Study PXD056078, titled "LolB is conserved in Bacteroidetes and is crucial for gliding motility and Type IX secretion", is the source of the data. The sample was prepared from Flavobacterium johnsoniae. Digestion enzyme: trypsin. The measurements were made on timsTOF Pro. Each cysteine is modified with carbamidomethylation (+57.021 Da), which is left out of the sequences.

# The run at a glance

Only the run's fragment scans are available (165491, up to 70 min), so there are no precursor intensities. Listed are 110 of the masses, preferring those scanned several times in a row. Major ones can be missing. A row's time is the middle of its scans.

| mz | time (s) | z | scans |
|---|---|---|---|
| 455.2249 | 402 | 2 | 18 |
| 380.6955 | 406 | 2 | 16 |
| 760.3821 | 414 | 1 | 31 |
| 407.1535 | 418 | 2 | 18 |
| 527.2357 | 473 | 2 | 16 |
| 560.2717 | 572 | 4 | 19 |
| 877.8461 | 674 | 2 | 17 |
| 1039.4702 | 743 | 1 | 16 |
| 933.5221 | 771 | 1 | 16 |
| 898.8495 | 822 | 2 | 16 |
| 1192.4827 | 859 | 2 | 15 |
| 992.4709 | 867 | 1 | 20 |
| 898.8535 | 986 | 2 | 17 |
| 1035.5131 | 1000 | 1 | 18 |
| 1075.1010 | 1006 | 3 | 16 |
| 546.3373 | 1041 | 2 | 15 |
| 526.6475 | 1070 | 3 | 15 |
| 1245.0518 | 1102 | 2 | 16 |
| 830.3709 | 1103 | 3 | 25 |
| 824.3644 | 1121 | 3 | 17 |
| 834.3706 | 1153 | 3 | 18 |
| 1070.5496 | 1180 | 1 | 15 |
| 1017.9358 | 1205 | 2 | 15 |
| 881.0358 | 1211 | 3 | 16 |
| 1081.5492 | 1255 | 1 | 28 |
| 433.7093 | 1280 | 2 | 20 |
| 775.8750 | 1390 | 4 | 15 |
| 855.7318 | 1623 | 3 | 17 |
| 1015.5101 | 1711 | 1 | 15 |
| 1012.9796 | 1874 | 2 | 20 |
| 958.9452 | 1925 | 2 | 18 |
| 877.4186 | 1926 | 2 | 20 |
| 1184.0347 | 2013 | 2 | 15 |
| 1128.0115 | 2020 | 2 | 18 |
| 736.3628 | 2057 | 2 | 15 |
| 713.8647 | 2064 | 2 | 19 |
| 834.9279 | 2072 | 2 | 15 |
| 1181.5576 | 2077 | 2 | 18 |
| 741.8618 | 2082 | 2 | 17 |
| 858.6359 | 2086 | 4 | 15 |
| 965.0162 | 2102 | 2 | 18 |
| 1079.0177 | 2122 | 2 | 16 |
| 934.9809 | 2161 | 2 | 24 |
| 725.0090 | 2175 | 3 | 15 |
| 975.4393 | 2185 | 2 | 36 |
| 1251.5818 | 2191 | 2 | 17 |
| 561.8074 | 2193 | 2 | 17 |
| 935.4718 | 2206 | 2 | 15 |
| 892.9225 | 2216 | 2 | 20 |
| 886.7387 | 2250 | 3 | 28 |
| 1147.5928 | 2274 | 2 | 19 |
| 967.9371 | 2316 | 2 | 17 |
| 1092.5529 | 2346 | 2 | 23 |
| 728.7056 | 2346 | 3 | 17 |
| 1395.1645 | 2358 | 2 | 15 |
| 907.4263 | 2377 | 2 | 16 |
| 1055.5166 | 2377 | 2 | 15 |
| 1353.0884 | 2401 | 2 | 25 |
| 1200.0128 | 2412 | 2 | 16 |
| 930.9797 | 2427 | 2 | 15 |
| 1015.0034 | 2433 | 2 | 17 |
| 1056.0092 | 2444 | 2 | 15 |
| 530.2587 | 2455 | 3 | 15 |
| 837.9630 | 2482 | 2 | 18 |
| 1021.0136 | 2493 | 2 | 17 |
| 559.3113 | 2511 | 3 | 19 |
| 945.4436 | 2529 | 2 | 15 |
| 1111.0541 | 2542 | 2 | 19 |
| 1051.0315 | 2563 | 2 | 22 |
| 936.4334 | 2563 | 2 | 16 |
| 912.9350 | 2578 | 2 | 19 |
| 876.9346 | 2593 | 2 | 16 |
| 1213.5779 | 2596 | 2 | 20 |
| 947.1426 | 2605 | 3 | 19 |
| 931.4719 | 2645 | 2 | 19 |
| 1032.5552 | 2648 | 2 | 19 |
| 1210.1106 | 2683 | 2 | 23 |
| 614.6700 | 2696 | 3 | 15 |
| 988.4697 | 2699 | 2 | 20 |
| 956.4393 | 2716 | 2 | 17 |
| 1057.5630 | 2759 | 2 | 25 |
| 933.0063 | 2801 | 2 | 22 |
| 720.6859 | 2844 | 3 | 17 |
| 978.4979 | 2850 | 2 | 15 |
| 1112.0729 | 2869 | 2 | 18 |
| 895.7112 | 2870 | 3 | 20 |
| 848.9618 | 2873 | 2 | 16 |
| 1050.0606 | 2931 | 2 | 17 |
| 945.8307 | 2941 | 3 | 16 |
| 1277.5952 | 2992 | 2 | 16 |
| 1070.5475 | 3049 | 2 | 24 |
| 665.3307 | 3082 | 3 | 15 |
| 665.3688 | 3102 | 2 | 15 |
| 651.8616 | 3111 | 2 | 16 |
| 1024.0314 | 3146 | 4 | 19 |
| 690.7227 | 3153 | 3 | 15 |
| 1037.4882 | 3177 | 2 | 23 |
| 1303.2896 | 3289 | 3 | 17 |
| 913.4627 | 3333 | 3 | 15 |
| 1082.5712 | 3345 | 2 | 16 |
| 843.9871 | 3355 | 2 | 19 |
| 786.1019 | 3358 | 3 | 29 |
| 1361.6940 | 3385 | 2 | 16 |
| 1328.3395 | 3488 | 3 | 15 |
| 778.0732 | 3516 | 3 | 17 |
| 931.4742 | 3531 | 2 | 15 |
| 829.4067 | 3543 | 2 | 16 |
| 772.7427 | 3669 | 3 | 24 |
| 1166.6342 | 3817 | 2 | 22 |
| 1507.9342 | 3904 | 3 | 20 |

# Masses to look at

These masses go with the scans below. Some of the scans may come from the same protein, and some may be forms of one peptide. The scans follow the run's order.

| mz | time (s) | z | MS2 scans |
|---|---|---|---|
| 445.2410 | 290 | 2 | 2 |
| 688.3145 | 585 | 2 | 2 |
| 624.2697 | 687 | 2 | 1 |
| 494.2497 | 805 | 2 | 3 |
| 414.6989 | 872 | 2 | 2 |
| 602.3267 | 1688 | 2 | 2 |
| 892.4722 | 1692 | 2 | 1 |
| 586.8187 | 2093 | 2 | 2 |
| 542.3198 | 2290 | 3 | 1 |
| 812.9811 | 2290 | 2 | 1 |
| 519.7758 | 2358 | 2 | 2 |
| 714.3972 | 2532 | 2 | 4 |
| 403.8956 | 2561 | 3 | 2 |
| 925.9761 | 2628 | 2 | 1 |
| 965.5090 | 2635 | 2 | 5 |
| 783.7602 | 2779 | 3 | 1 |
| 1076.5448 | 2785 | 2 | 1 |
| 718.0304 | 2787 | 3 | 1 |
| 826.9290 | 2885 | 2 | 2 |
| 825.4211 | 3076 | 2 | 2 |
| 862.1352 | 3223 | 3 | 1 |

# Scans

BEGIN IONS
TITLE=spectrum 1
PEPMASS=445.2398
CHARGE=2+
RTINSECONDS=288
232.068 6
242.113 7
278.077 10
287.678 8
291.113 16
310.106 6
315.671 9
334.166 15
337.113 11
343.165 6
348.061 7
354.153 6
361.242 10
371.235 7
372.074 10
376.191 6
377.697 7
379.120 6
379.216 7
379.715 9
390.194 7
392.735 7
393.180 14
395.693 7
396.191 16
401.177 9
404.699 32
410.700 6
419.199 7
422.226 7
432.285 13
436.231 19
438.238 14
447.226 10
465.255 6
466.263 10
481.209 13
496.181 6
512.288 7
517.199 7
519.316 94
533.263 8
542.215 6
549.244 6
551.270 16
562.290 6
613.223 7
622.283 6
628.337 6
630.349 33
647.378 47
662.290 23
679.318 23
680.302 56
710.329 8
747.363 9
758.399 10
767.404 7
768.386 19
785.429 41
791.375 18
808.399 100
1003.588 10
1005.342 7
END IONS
Matched peaks: 315.671 y6-17^2 | 361.242 y3 | 379.216 y7-18^2 | 432.285 y4 | 436.231 precursor-18^2 | 519.316 y5 | 630.349 y6-17 | 647.378 y6 | 758.399 y7-17
Proposed peptide: NQQSATLK - 95%
From: Ca-activated chloride channel family protein (SAMN05444388_10996, A0A1M5S2A4)

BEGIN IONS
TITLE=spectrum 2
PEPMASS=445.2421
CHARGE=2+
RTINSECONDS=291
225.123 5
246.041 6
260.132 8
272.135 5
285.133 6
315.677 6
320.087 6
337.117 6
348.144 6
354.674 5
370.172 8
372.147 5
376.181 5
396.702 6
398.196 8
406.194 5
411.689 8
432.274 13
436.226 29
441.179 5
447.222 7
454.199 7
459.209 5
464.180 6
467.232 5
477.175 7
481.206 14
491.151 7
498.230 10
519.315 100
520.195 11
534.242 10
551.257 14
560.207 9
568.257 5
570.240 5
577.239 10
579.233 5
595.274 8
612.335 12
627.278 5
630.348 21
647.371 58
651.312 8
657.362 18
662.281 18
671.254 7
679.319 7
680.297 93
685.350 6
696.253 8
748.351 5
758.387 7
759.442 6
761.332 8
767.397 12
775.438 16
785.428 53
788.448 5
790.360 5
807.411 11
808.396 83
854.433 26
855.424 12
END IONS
Same precursor as scan 1 and at about the same time. Shared peaks include scan 1's y4, y5 and y6.
Matched peaks: 315.677 y6-17^2 | 432.274 y4 | 441.179 b4-17 | 519.315 y5 | 630.348 y6-17 | 647.371 y6 | 775.438 y7
Proposed peptide: NQQSATLK - 98%
From: Ca-activated chloride channel family protein (SAMN05444388_10996, A0A1M5S2A4)

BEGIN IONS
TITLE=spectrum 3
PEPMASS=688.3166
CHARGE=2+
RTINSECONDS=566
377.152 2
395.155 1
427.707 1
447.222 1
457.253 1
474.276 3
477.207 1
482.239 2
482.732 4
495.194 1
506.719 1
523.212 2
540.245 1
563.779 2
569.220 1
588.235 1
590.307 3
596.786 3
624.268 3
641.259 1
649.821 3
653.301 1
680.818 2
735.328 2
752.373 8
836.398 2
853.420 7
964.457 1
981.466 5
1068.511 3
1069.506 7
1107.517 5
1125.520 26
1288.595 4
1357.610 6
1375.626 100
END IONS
Matched peaks: 377.152 b4-18 | 395.155 b4 | 457.253 y4-17 | 474.276 y4 | 482.239 y8-18^2 | 482.732 y8-17^2 | 523.212 b5 | 624.268 b6 | 735.328 y6-17 | 752.373 y6 | 836.398 y7-17 | 853.420 y7 | 964.457 y8-17 | 981.466 y8 | 1068.511 y9 | 1107.517 y10-18 | 1125.520 y10 | 1288.595 y11 | 1375.626 precursor
Proposed peptide: SYGSQTYDNGRK - 99%
From: beta-N-acetylhexosaminidase (Fjoh_4819, A5FAE4)

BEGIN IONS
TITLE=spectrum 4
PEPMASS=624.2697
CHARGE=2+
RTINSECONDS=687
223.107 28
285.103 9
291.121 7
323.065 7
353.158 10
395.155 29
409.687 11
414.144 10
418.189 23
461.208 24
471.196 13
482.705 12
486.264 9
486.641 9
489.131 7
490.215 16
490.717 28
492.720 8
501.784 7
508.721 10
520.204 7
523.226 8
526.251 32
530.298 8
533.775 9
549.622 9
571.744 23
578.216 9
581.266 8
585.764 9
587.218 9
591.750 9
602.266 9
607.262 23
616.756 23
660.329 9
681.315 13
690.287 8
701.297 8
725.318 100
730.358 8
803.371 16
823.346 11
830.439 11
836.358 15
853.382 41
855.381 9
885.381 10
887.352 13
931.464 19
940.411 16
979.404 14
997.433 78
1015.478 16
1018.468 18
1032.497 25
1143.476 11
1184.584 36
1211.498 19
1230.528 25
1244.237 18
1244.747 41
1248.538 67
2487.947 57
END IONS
Compared with scan 3, the neutral mass is about 128.09 Da lighter. Shared peaks include that scan's b4. Shifted by that mass: that scan's y7 to 725.318 (y6 here), y8 to 853.382 (y7 here), y9 to 940.411 (y8 here), y10 to 997.433 (y9 here).
Matched peaks: 223.107 a2 | 395.155 b4 | 418.189 y7-18^2 | 461.208 y4 | 490.215 y9-18^2 | 571.744 y10-18^2 | 725.318 y6 | 836.358 y7-17 | 853.382 y7 | 940.411 y8 | 997.433 y9 | 1143.476 y10-17
Proposed peptide: SYGSQTYDNGR - 99%
From: beta-N-acetylhexosaminidase (Fjoh_4819, A5FAE4)

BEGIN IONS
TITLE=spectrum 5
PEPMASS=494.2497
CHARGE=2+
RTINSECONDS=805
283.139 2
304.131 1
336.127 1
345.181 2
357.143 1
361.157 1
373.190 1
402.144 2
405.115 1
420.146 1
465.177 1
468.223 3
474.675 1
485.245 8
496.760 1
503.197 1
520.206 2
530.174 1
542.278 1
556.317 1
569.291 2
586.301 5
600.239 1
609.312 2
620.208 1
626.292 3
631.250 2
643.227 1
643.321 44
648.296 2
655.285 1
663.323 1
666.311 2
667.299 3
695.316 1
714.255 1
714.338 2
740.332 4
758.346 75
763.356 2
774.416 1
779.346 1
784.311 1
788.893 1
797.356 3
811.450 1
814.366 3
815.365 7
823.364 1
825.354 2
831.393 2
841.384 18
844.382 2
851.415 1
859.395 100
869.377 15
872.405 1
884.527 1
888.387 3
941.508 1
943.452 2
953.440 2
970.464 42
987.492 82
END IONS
Matched peaks: 345.181 b3 | 468.223 y3-17 | 485.245 y3 | 586.301 y4 | 626.292 y5-17 | 643.321 y5 | 648.296 b6-18 | 666.311 b6 | 740.332 y6-18 | 758.346 y6 | 841.384 y7-18 | 859.395 y7 | 987.492 precursor
Proposed peptide: KTDGTYFR - 99%
From: Ca-activated chloride channel family protein (SAMN05444388_10996, A0A1M5S2A4)

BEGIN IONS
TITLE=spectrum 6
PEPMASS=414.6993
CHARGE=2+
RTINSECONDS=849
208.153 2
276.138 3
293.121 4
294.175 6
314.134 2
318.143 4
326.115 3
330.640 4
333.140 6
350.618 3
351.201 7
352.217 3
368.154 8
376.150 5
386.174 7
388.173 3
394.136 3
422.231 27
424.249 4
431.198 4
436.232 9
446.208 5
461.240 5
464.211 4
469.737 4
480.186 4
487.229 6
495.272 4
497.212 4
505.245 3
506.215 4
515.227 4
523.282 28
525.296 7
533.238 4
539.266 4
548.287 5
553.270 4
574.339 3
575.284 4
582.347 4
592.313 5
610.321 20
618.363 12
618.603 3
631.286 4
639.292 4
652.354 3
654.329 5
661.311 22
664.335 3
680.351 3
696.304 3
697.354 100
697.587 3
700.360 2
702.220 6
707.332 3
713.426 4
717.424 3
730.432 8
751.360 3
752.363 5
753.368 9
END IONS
Matched peaks: 351.201 y3 | 523.282 y5 | 592.313 y6-18 | 610.321 y6 | 697.354 y7
Proposed peptide: MSSTAGFK - 80%; another sequence or form - 20%
From: Ca-activated chloride channel family protein (SAMN05444388_10996, A0A1M5S2A4), if the peptide is right

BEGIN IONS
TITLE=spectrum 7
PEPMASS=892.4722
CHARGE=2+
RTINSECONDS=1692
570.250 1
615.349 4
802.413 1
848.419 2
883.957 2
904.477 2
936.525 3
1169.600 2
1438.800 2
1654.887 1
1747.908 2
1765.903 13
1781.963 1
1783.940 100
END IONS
Matched peaks: nothing assigned
Proposed peptide: not identified

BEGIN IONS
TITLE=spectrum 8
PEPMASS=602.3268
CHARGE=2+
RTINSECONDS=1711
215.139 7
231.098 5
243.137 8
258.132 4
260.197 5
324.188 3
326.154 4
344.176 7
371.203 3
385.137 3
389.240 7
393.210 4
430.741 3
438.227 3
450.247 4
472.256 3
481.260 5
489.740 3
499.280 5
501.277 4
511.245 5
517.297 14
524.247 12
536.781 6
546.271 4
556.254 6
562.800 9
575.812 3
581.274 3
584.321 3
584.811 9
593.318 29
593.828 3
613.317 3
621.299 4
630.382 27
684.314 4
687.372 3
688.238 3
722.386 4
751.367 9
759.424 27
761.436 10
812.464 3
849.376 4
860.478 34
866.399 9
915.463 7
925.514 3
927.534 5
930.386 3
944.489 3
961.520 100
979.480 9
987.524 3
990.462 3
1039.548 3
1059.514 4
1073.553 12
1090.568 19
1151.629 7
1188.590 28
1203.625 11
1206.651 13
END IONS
Matched peaks: 215.139 a2 | 231.098 internal ET | 243.137 b2 | 260.197 y2 | 344.176 b3 | 389.240 y3 | 430.741 y7^2 | 472.256 y8-18^2 | 481.260 y8^2 | 499.280 y4-18 | 517.297 y4 | 536.781 y9-18^2 | 556.254 b5-18 | 593.318 precursor-18^2 | 630.382 y5 | 759.424 y6 | 860.478 y7 | 944.489 y8-17 | 961.520 y8 | 1073.553 y9-17 | 1090.568 y9
Proposed peptide: LETTEIQELK - 99%
From: Ca-activated chloride channel family protein (SAMN05444388_10996, A0A1M5S2A4)

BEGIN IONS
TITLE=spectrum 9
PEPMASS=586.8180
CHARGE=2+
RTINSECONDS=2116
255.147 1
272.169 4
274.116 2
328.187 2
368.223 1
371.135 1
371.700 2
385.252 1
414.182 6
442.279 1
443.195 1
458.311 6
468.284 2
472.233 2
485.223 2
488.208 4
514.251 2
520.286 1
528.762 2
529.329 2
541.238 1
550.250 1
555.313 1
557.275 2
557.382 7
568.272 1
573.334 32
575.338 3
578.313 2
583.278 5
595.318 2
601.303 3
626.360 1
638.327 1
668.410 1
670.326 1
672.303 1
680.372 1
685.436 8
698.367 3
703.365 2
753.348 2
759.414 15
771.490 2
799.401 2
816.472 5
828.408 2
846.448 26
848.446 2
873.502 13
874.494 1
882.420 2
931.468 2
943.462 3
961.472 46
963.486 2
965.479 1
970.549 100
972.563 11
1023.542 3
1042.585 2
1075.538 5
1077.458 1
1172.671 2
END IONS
Matched peaks: 414.182 internal PGMQ | 458.311 y4 | 488.208 b5 | 557.382 y5 | 578.313 precursor-17^2 | 668.410 y6-17 | 685.436 y6 | 816.472 y7 | 828.408 b8 | 873.502 y8 | 970.549 y9
Proposed peptide: MAPGMQVLVAR - 99%
From: beta-N-acetylhexosaminidase (Fjoh_4819, A5FAE4)
Probably co-isolated: VLDSWSTIPR [z=2] - 328.187 b3 | 573.334 y5 | 601.303 b5 | 759.414 y6 | 846.448 y7 | 961.472 y8

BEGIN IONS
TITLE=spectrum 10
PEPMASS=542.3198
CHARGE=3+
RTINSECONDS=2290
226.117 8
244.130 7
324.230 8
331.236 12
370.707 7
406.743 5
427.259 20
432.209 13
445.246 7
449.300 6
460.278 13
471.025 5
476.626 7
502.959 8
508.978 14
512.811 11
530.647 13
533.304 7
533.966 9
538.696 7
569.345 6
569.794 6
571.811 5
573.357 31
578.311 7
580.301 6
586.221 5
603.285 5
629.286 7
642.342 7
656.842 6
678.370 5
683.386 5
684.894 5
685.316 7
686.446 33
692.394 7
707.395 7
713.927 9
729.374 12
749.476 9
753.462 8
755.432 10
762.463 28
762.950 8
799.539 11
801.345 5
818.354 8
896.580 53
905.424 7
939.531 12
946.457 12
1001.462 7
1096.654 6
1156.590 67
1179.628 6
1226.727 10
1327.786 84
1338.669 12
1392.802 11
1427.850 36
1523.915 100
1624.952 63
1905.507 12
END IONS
Matched peaks: 244.130 internal DK | 324.230 internal PII | 331.236 y3 | 427.259 internal ILEA | 432.209 internal TSDK | 460.278 y4 | 573.357 y5 | 683.386 b13^2 | 686.446 y6 | 713.927 y13^2 | 729.374 b7 | 753.462 y14-18^2 | 762.463 y14^2 | 799.539 y7 | 896.580 y8 | 939.531 b9 | 1226.727 y11 | 1327.786 y12 | 1523.915 y14 | 1624.952 precursor
Proposed peptide: TPVTSDKPIILEAIK - 99%
From: Ca-activated chloride channel family protein (SAMN05444388_10996, A0A1M5S2A4)

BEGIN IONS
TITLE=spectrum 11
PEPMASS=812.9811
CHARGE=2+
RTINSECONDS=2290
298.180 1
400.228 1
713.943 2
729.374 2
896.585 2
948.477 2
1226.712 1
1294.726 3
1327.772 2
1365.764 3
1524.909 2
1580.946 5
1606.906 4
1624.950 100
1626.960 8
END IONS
The same neutral mass as scan 10, in a different charge state and at about the same time. Shared peaks include that scan's b7, y8, y11, y12 and y13^2.
Matched peaks: 298.180 b3 | 713.943 y13^2 | 729.374 b7 | 896.585 y8 | 1226.712 y11 | 1294.726 b12 | 1327.772 y12 | 1365.764 b13 | 1624.950 precursor
Proposed peptide: TPVTSDKPIILEAIK - 90%
From: Ca-activated chloride channel family protein (SAMN05444388_10996, A0A1M5S2A4)

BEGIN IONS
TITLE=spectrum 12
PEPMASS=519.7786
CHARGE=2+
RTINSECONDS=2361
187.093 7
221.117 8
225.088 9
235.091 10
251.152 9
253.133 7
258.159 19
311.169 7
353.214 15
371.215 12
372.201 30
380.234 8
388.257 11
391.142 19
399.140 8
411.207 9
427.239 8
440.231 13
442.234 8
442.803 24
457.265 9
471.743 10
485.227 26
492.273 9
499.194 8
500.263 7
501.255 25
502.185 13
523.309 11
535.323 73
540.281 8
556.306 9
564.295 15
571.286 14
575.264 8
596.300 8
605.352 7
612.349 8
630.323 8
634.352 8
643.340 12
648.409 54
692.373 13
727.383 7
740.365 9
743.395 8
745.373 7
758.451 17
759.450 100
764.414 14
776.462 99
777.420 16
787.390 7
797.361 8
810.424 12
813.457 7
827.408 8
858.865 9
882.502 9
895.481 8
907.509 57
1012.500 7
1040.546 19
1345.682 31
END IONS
Matched peaks: 235.091 a2 | 388.257 y3 | 391.142 b3 | 535.323 y4 | 648.409 y5 | 759.450 y6-17 | 776.462 y6 | 907.509 y7
Proposed peptide: MMQLFLQK - 99%
From: beta-N-acetylhexosaminidase (Fjoh_4819, A5FAE4)

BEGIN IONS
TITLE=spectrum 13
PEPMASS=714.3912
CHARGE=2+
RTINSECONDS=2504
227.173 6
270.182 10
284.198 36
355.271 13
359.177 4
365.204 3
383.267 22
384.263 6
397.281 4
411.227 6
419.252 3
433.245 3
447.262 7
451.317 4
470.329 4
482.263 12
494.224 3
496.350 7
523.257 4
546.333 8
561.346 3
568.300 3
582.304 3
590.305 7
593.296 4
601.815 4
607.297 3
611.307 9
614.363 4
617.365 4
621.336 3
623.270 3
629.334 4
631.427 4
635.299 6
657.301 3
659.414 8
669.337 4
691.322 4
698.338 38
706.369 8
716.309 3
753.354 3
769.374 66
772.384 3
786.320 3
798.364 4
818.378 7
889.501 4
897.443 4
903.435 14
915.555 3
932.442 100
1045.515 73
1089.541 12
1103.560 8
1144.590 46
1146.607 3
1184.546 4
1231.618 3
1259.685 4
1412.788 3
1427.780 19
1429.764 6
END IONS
Matched peaks: 270.182 internal GLV | 284.198 b3 | 355.271 a4 | 383.267 b4 | 411.227 y3 | 447.262 internal VLYA | 482.263 y4 | 496.350 b5 | 593.296 y5-18 | 611.307 y5 | 659.414 b6 | 698.338 y6 | 769.374 y7 | 932.442 y8 | 1045.515 y9 | 1144.590 y10 | 1427.780 precursor
Proposed peptide: IGLVLYASEAYTK - 99%
From: Ca-activated chloride channel family protein (SAMN05444388_10996, A0A1M5S2A4)

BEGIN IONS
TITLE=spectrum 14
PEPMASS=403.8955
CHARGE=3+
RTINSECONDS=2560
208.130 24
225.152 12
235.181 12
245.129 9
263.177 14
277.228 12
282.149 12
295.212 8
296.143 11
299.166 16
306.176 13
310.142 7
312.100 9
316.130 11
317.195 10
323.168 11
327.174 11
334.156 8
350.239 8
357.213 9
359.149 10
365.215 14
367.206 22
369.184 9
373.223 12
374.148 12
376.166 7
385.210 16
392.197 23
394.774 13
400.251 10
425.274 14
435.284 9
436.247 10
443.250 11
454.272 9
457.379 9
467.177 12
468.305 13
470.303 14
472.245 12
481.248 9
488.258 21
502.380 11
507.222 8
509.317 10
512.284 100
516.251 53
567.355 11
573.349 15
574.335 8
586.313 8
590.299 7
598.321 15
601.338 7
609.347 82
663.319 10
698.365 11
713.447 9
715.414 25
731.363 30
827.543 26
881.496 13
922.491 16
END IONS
Matched peaks: 357.213 b3 | 365.215 y3 | 392.197 internal PFF | 488.258 b4 | 512.284 y4 | 601.338 b5 | 609.347 y5
Proposed peptide: LKDMLPFFAK - 99%
From: beta-N-acetylhexosaminidase (Fjoh_4819, A5FAE4)

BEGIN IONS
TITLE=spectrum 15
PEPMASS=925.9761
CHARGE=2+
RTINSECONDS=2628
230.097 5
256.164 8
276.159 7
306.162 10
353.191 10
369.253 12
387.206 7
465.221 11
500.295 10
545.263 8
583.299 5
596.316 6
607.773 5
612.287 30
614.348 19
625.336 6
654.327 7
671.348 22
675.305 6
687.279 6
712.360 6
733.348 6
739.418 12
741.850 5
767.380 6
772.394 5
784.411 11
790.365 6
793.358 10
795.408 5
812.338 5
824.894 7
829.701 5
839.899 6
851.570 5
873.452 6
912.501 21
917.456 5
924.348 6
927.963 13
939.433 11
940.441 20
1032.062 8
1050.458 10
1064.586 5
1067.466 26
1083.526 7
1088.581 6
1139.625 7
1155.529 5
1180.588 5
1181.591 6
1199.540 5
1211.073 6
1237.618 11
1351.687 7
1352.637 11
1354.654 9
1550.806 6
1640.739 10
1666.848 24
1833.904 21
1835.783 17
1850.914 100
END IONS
Matched peaks: 256.164 b3 | 369.253 b4 | 465.221 y4 | 500.295 b5 | 596.316 b6-18 | 612.287 y5 | 614.348 b6 | 654.327 b7-17 | 671.348 b7 | 733.348 y14-17^2 | 741.850 y14^2 | 824.894 y16-18^2 | 912.501 b9 | 917.456 precursor-17^2 | 939.433 y9 | 1050.458 y10-17 | 1180.588 y11 | 1181.591 y11 iso1 | 1237.618 y12 | 1666.848 y16
Proposed peptide: AIALMNGIQGNGVFCTGK - 90%
From: beta-N-acetylhexosaminidase (Fjoh_4819, A5FAE4)

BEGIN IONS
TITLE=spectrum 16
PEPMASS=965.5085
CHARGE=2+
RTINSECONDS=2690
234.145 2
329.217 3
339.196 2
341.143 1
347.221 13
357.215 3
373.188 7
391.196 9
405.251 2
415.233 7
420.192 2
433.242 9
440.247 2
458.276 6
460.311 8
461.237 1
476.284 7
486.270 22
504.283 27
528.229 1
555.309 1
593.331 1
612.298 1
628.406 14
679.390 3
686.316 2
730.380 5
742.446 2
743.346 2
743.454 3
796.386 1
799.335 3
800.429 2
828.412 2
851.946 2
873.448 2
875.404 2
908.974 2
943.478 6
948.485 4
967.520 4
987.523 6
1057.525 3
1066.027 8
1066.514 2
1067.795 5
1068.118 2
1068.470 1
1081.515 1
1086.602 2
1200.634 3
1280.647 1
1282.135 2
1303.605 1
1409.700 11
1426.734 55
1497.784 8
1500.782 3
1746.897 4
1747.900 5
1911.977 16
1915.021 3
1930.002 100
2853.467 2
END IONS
Matched peaks: 234.145 y2 | 329.217 y3-18 | 341.143 internal PEN | 391.196 internal AFTA | 405.251 a4 | 415.233 b4-18 | 433.242 b4 | 460.311 y4 | 476.284 a5 | 486.270 b5-18 | 504.283 b5 | 628.406 y6 | 730.380 b7 | 742.446 y7 | 873.448 y16^2 | 908.974 y17^2 | 943.478 b9 | 987.523 y9 | 1057.525 b10 | 1086.602 y10 | 1200.634 y11 | 1409.700 y13-17 | 1426.734 y13 | 1497.784 y14 | 1930.002 precursor
Proposed peptide: LAFTAPENVNMNPAILSK - 99%
From: beta-N-acetylhexosaminidase (Fjoh_4819, A5FAE4)

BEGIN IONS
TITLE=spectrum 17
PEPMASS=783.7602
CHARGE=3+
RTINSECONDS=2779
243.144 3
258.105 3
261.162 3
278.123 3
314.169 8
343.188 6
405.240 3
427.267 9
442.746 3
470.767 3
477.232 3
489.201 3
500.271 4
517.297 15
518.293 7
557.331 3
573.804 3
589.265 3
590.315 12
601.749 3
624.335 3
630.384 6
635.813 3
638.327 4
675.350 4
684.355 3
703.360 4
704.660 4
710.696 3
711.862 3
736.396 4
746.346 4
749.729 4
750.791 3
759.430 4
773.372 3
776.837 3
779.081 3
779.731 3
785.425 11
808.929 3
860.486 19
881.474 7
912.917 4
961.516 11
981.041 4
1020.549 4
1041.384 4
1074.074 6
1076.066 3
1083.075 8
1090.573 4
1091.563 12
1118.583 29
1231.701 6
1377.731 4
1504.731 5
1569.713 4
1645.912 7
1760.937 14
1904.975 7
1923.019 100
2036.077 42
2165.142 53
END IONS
Against scan 8, this peptide measures about 1145.62 Da heavier. Recurring here: that scan's y4, y5, y6, y7, y8 and y9.
Matched peaks: 243.144 internal NK | 314.169 b3 | 477.232 internal AEIY | 500.271 y4-17 | 517.297 y4 | 573.804 b10^2 | 590.315 b5 | 630.384 y5 | 736.396 b13-18^2 | 759.430 y6 | 773.372 b7-18 | 860.486 y7 | 961.516 y8 | 1074.074 y18-18^2 | 1083.075 y18^2 | 1090.573 y9 | 1118.583 y19^2 | 1645.912 y14 | 1904.975 y16-18 | 1923.019 y16 | 2036.077 y17 | 2165.142 y18
Proposed peptide: LAEIYNSINKLETTEIQELK - 99%
From: Ca-activated chloride channel family protein (SAMN05444388_10996, A0A1M5S2A4)

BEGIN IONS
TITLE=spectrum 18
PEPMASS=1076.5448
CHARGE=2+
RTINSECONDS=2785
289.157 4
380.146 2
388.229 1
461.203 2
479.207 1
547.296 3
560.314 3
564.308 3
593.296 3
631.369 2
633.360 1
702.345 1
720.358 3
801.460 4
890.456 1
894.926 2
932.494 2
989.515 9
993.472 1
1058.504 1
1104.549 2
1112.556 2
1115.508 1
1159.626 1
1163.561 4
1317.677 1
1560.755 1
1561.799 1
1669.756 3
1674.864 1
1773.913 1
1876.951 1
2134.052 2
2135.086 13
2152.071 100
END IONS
Matched peaks: 289.157 y2 | 380.146 b3 | 388.229 y3 | 461.203 b4-18 | 479.207 b4 | 560.314 y5 | 702.345 b6-18 | 720.358 b6 | 801.460 y8 | 932.494 y9 | 989.515 y10 | 993.472 b9 | 1159.626 y12 | 1163.561 b11 | 1317.677 y14 | 1560.755 y16 | 2152.071 precursor
Proposed peptide: YDTVLQDGTGIGMGLATAVNR - 99%
From: Ca-activated chloride channel family protein (SAMN05444388_10996, A0A1M5S2A4)

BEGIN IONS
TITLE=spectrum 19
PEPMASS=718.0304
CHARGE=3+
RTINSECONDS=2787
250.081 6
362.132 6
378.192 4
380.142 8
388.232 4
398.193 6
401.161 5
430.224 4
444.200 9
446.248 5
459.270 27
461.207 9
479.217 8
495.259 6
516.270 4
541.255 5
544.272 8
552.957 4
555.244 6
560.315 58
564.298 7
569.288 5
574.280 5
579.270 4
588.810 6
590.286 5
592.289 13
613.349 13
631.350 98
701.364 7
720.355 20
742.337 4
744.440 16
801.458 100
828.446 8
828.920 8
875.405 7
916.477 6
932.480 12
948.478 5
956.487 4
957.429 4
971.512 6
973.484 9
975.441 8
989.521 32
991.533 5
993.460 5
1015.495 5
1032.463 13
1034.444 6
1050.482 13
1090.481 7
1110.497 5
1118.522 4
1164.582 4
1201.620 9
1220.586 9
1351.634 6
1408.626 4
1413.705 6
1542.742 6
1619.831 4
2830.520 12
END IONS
Same neutral mass as scan 18, at another charge and at about the same time. Recurring here: that scan's b4, b6, b9, y3, y5, y8, y9 and y10.
Matched peaks: 362.132 b3-18 | 380.142 b3 | 388.232 y3 | 459.270 y4 | 461.207 b4-18 | 479.217 b4 | 495.259 y10^2 | 560.315 y5 | 574.280 b5-18 | 592.289 b5 | 613.349 y6-18 | 631.350 y6 | 720.355 b6 | 744.440 y7 | 801.458 y8 | 828.446 y17-18^2 | 828.920 y17-17^2 | 932.480 y9 | 971.512 y10-18 | 975.441 b9-18 | 989.521 y10 | 993.460 b9 | 1032.463 b10-18 | 1050.482 b10 | 1220.586 b12 | 1351.634 b13 | 1408.626 b14 | 1542.742 y16-18
Proposed peptide: YDTVLQDGTGIGMGLATAVNR - 99%
From: Ca-activated chloride channel family protein (SAMN05444388_10996, A0A1M5S2A4)

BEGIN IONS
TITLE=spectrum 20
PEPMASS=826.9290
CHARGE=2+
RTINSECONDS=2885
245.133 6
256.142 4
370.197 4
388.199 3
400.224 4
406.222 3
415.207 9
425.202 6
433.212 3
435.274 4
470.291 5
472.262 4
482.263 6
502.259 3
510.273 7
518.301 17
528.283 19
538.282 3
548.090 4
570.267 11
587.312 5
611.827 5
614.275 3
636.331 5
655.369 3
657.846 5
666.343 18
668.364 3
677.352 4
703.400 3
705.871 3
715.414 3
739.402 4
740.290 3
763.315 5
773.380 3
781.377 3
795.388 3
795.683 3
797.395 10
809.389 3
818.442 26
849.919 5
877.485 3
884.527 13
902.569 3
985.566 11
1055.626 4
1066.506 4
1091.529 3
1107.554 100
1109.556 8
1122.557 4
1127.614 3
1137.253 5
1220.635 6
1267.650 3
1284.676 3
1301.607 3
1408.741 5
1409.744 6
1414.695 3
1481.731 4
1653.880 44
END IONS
Matched peaks: 245.133 b2 | 415.207 b4-18 | 425.202 y3 | 433.212 b4 | 472.262 internal VMQL | 528.283 b5-18 | 538.282 y4 | 570.267 internal PNVMQ | 666.343 y5 | 797.395 y6 | 1107.554 y9 | 1220.635 y10 | 1408.741 y12 | 1409.744 y12 iso1
Proposed peptide: MISTLPNVMQLYDK - 99%
From: beta-N-acetylhexosaminidase (Fjoh_4819, A5FAE4)

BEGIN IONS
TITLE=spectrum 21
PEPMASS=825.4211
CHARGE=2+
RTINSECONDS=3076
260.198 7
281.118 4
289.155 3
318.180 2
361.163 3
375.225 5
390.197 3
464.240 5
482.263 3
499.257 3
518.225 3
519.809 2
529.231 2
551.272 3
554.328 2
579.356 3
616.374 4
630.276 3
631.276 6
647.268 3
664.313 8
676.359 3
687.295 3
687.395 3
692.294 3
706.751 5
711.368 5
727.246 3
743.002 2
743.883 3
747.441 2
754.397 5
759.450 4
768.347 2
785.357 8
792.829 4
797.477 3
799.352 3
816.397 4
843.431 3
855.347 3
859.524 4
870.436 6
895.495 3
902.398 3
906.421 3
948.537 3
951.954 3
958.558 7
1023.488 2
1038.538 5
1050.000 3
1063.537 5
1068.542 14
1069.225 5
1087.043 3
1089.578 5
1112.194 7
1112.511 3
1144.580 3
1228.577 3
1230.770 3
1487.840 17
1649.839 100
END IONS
Matched peaks: 260.198 y2 | 375.225 y3 | 616.374 y5 | 687.395 y6 | 692.294 b5 | 743.883 y13^2 | 906.421 b7 | 958.558 y9 | 1089.578 y10 | 1649.839 precursor
Proposed peptide: YPWNMTLGAIQDLK - 90%
From: beta-N-acetylhexosaminidase (Fjoh_4819, A5FAE4)

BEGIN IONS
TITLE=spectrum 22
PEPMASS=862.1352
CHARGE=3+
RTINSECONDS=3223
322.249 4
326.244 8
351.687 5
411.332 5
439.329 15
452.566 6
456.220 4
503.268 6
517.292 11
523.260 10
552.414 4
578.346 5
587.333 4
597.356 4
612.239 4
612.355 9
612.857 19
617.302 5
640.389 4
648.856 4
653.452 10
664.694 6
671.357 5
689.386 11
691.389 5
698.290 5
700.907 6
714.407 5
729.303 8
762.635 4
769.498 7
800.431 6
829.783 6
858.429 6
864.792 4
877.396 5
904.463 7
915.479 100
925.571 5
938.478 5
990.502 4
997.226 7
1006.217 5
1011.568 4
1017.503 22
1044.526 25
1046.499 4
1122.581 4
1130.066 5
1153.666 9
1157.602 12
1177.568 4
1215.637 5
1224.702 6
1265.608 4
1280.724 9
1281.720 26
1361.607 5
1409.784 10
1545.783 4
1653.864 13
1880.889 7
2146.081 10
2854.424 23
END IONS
Matched peaks: 326.244 b3 | 411.332 a4 | 439.329 b4 | 517.292 y5 | 552.414 b5 | 653.452 b6 | 689.386 y7 | 915.479 y9 | 1044.526 y10 | 1130.066 y22^2 | 1157.602 y11 | 1280.724 b13 | 1409.784 b14-18 | 2146.081 y21
Proposed peptide: VIILLTDGVNNAGFIEPETAADIAK - 90%
From: Ca-activated chloride channel family protein (SAMN05444388_10996, A0A1M5S2A4)

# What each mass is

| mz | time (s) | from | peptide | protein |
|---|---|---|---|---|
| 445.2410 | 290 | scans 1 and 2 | NQQSATLK | Ca-activated chloride channel family protein (A0A1M5S2A4) |
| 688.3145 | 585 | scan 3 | SYGSQTYDNGRK | beta-N-acetylhexosaminidase (A5FAE4) |
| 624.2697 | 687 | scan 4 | SYGSQTYDNGR | beta-N-acetylhexosaminidase (A5FAE4) |
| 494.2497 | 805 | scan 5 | KTDGTYFR | Ca-activated chloride channel family protein (A0A1M5S2A4) |
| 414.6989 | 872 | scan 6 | MSSTAGFK (uncertain) | Ca-activated chloride channel family protein (A0A1M5S2A4), if the peptide is right |
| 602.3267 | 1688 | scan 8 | LETTEIQELK | Ca-activated chloride channel family protein (A0A1M5S2A4) |
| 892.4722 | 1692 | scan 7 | unassigned | - |
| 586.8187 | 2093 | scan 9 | MAPGMQVLVAR | beta-N-acetylhexosaminidase (A5FAE4) |
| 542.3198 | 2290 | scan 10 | TPVTSDKPIILEAIK | Ca-activated chloride channel family protein (A0A1M5S2A4) |
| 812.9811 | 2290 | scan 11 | TPVTSDKPIILEAIK | Ca-activated chloride channel family protein (A0A1M5S2A4) |
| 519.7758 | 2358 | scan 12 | MMQLFLQK | beta-N-acetylhexosaminidase (A5FAE4) |
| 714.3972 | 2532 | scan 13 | IGLVLYASEAYTK | Ca-activated chloride channel family protein (A0A1M5S2A4) |
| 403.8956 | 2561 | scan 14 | LKDMLPFFAK | beta-N-acetylhexosaminidase (A5FAE4) |
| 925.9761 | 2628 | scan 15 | AIALMNGIQGNGVFCTGK | beta-N-acetylhexosaminidase (A5FAE4) |
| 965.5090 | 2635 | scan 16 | LAFTAPENVNMNPAILSK | beta-N-acetylhexosaminidase (A5FAE4) |
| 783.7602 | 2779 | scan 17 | LAEIYNSINKLETTEIQELK | Ca-activated chloride channel family protein (A0A1M5S2A4) |
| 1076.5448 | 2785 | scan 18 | YDTVLQDGTGIGMGLATAVNR | Ca-activated chloride channel family protein (A0A1M5S2A4) |
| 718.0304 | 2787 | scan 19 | YDTVLQDGTGIGMGLATAVNR | Ca-activated chloride channel family protein (A0A1M5S2A4) |
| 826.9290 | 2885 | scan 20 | MISTLPNVMQLYDK | beta-N-acetylhexosaminidase (A5FAE4) |
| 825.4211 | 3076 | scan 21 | YPWNMTLGAIQDLK | beta-N-acetylhexosaminidase (A5FAE4) |
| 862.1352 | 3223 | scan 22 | VIILLTDGVNNAGFIEPETAADIAK | Ca-activated chloride channel family protein (A0A1M5S2A4) |

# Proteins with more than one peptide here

- Scans 1, 2, 5, 8, 10, 11, 13, 17, 18, 19 and 22: 8 peptides of Ca-activated chloride channel family protein (SAMN05444388_10996, A0A1M5S2A4). These scans cover residues 31-38, 133-160, 164-184, 194-218, 267-274 and 281-300 of its 334 residues. Scan 6 may belong here too.
- Scans 3, 4, 9, 12, 14, 15, 16, 20 and 21: 9 peptides of beta-N-acetylhexosaminidase (Fjoh_4819, A5FAE4). These scans cover residues 155-168, 221-238, 597-614, 627-637, 646-657, 672-685, 694-703 and 881-888 of its 997 residues.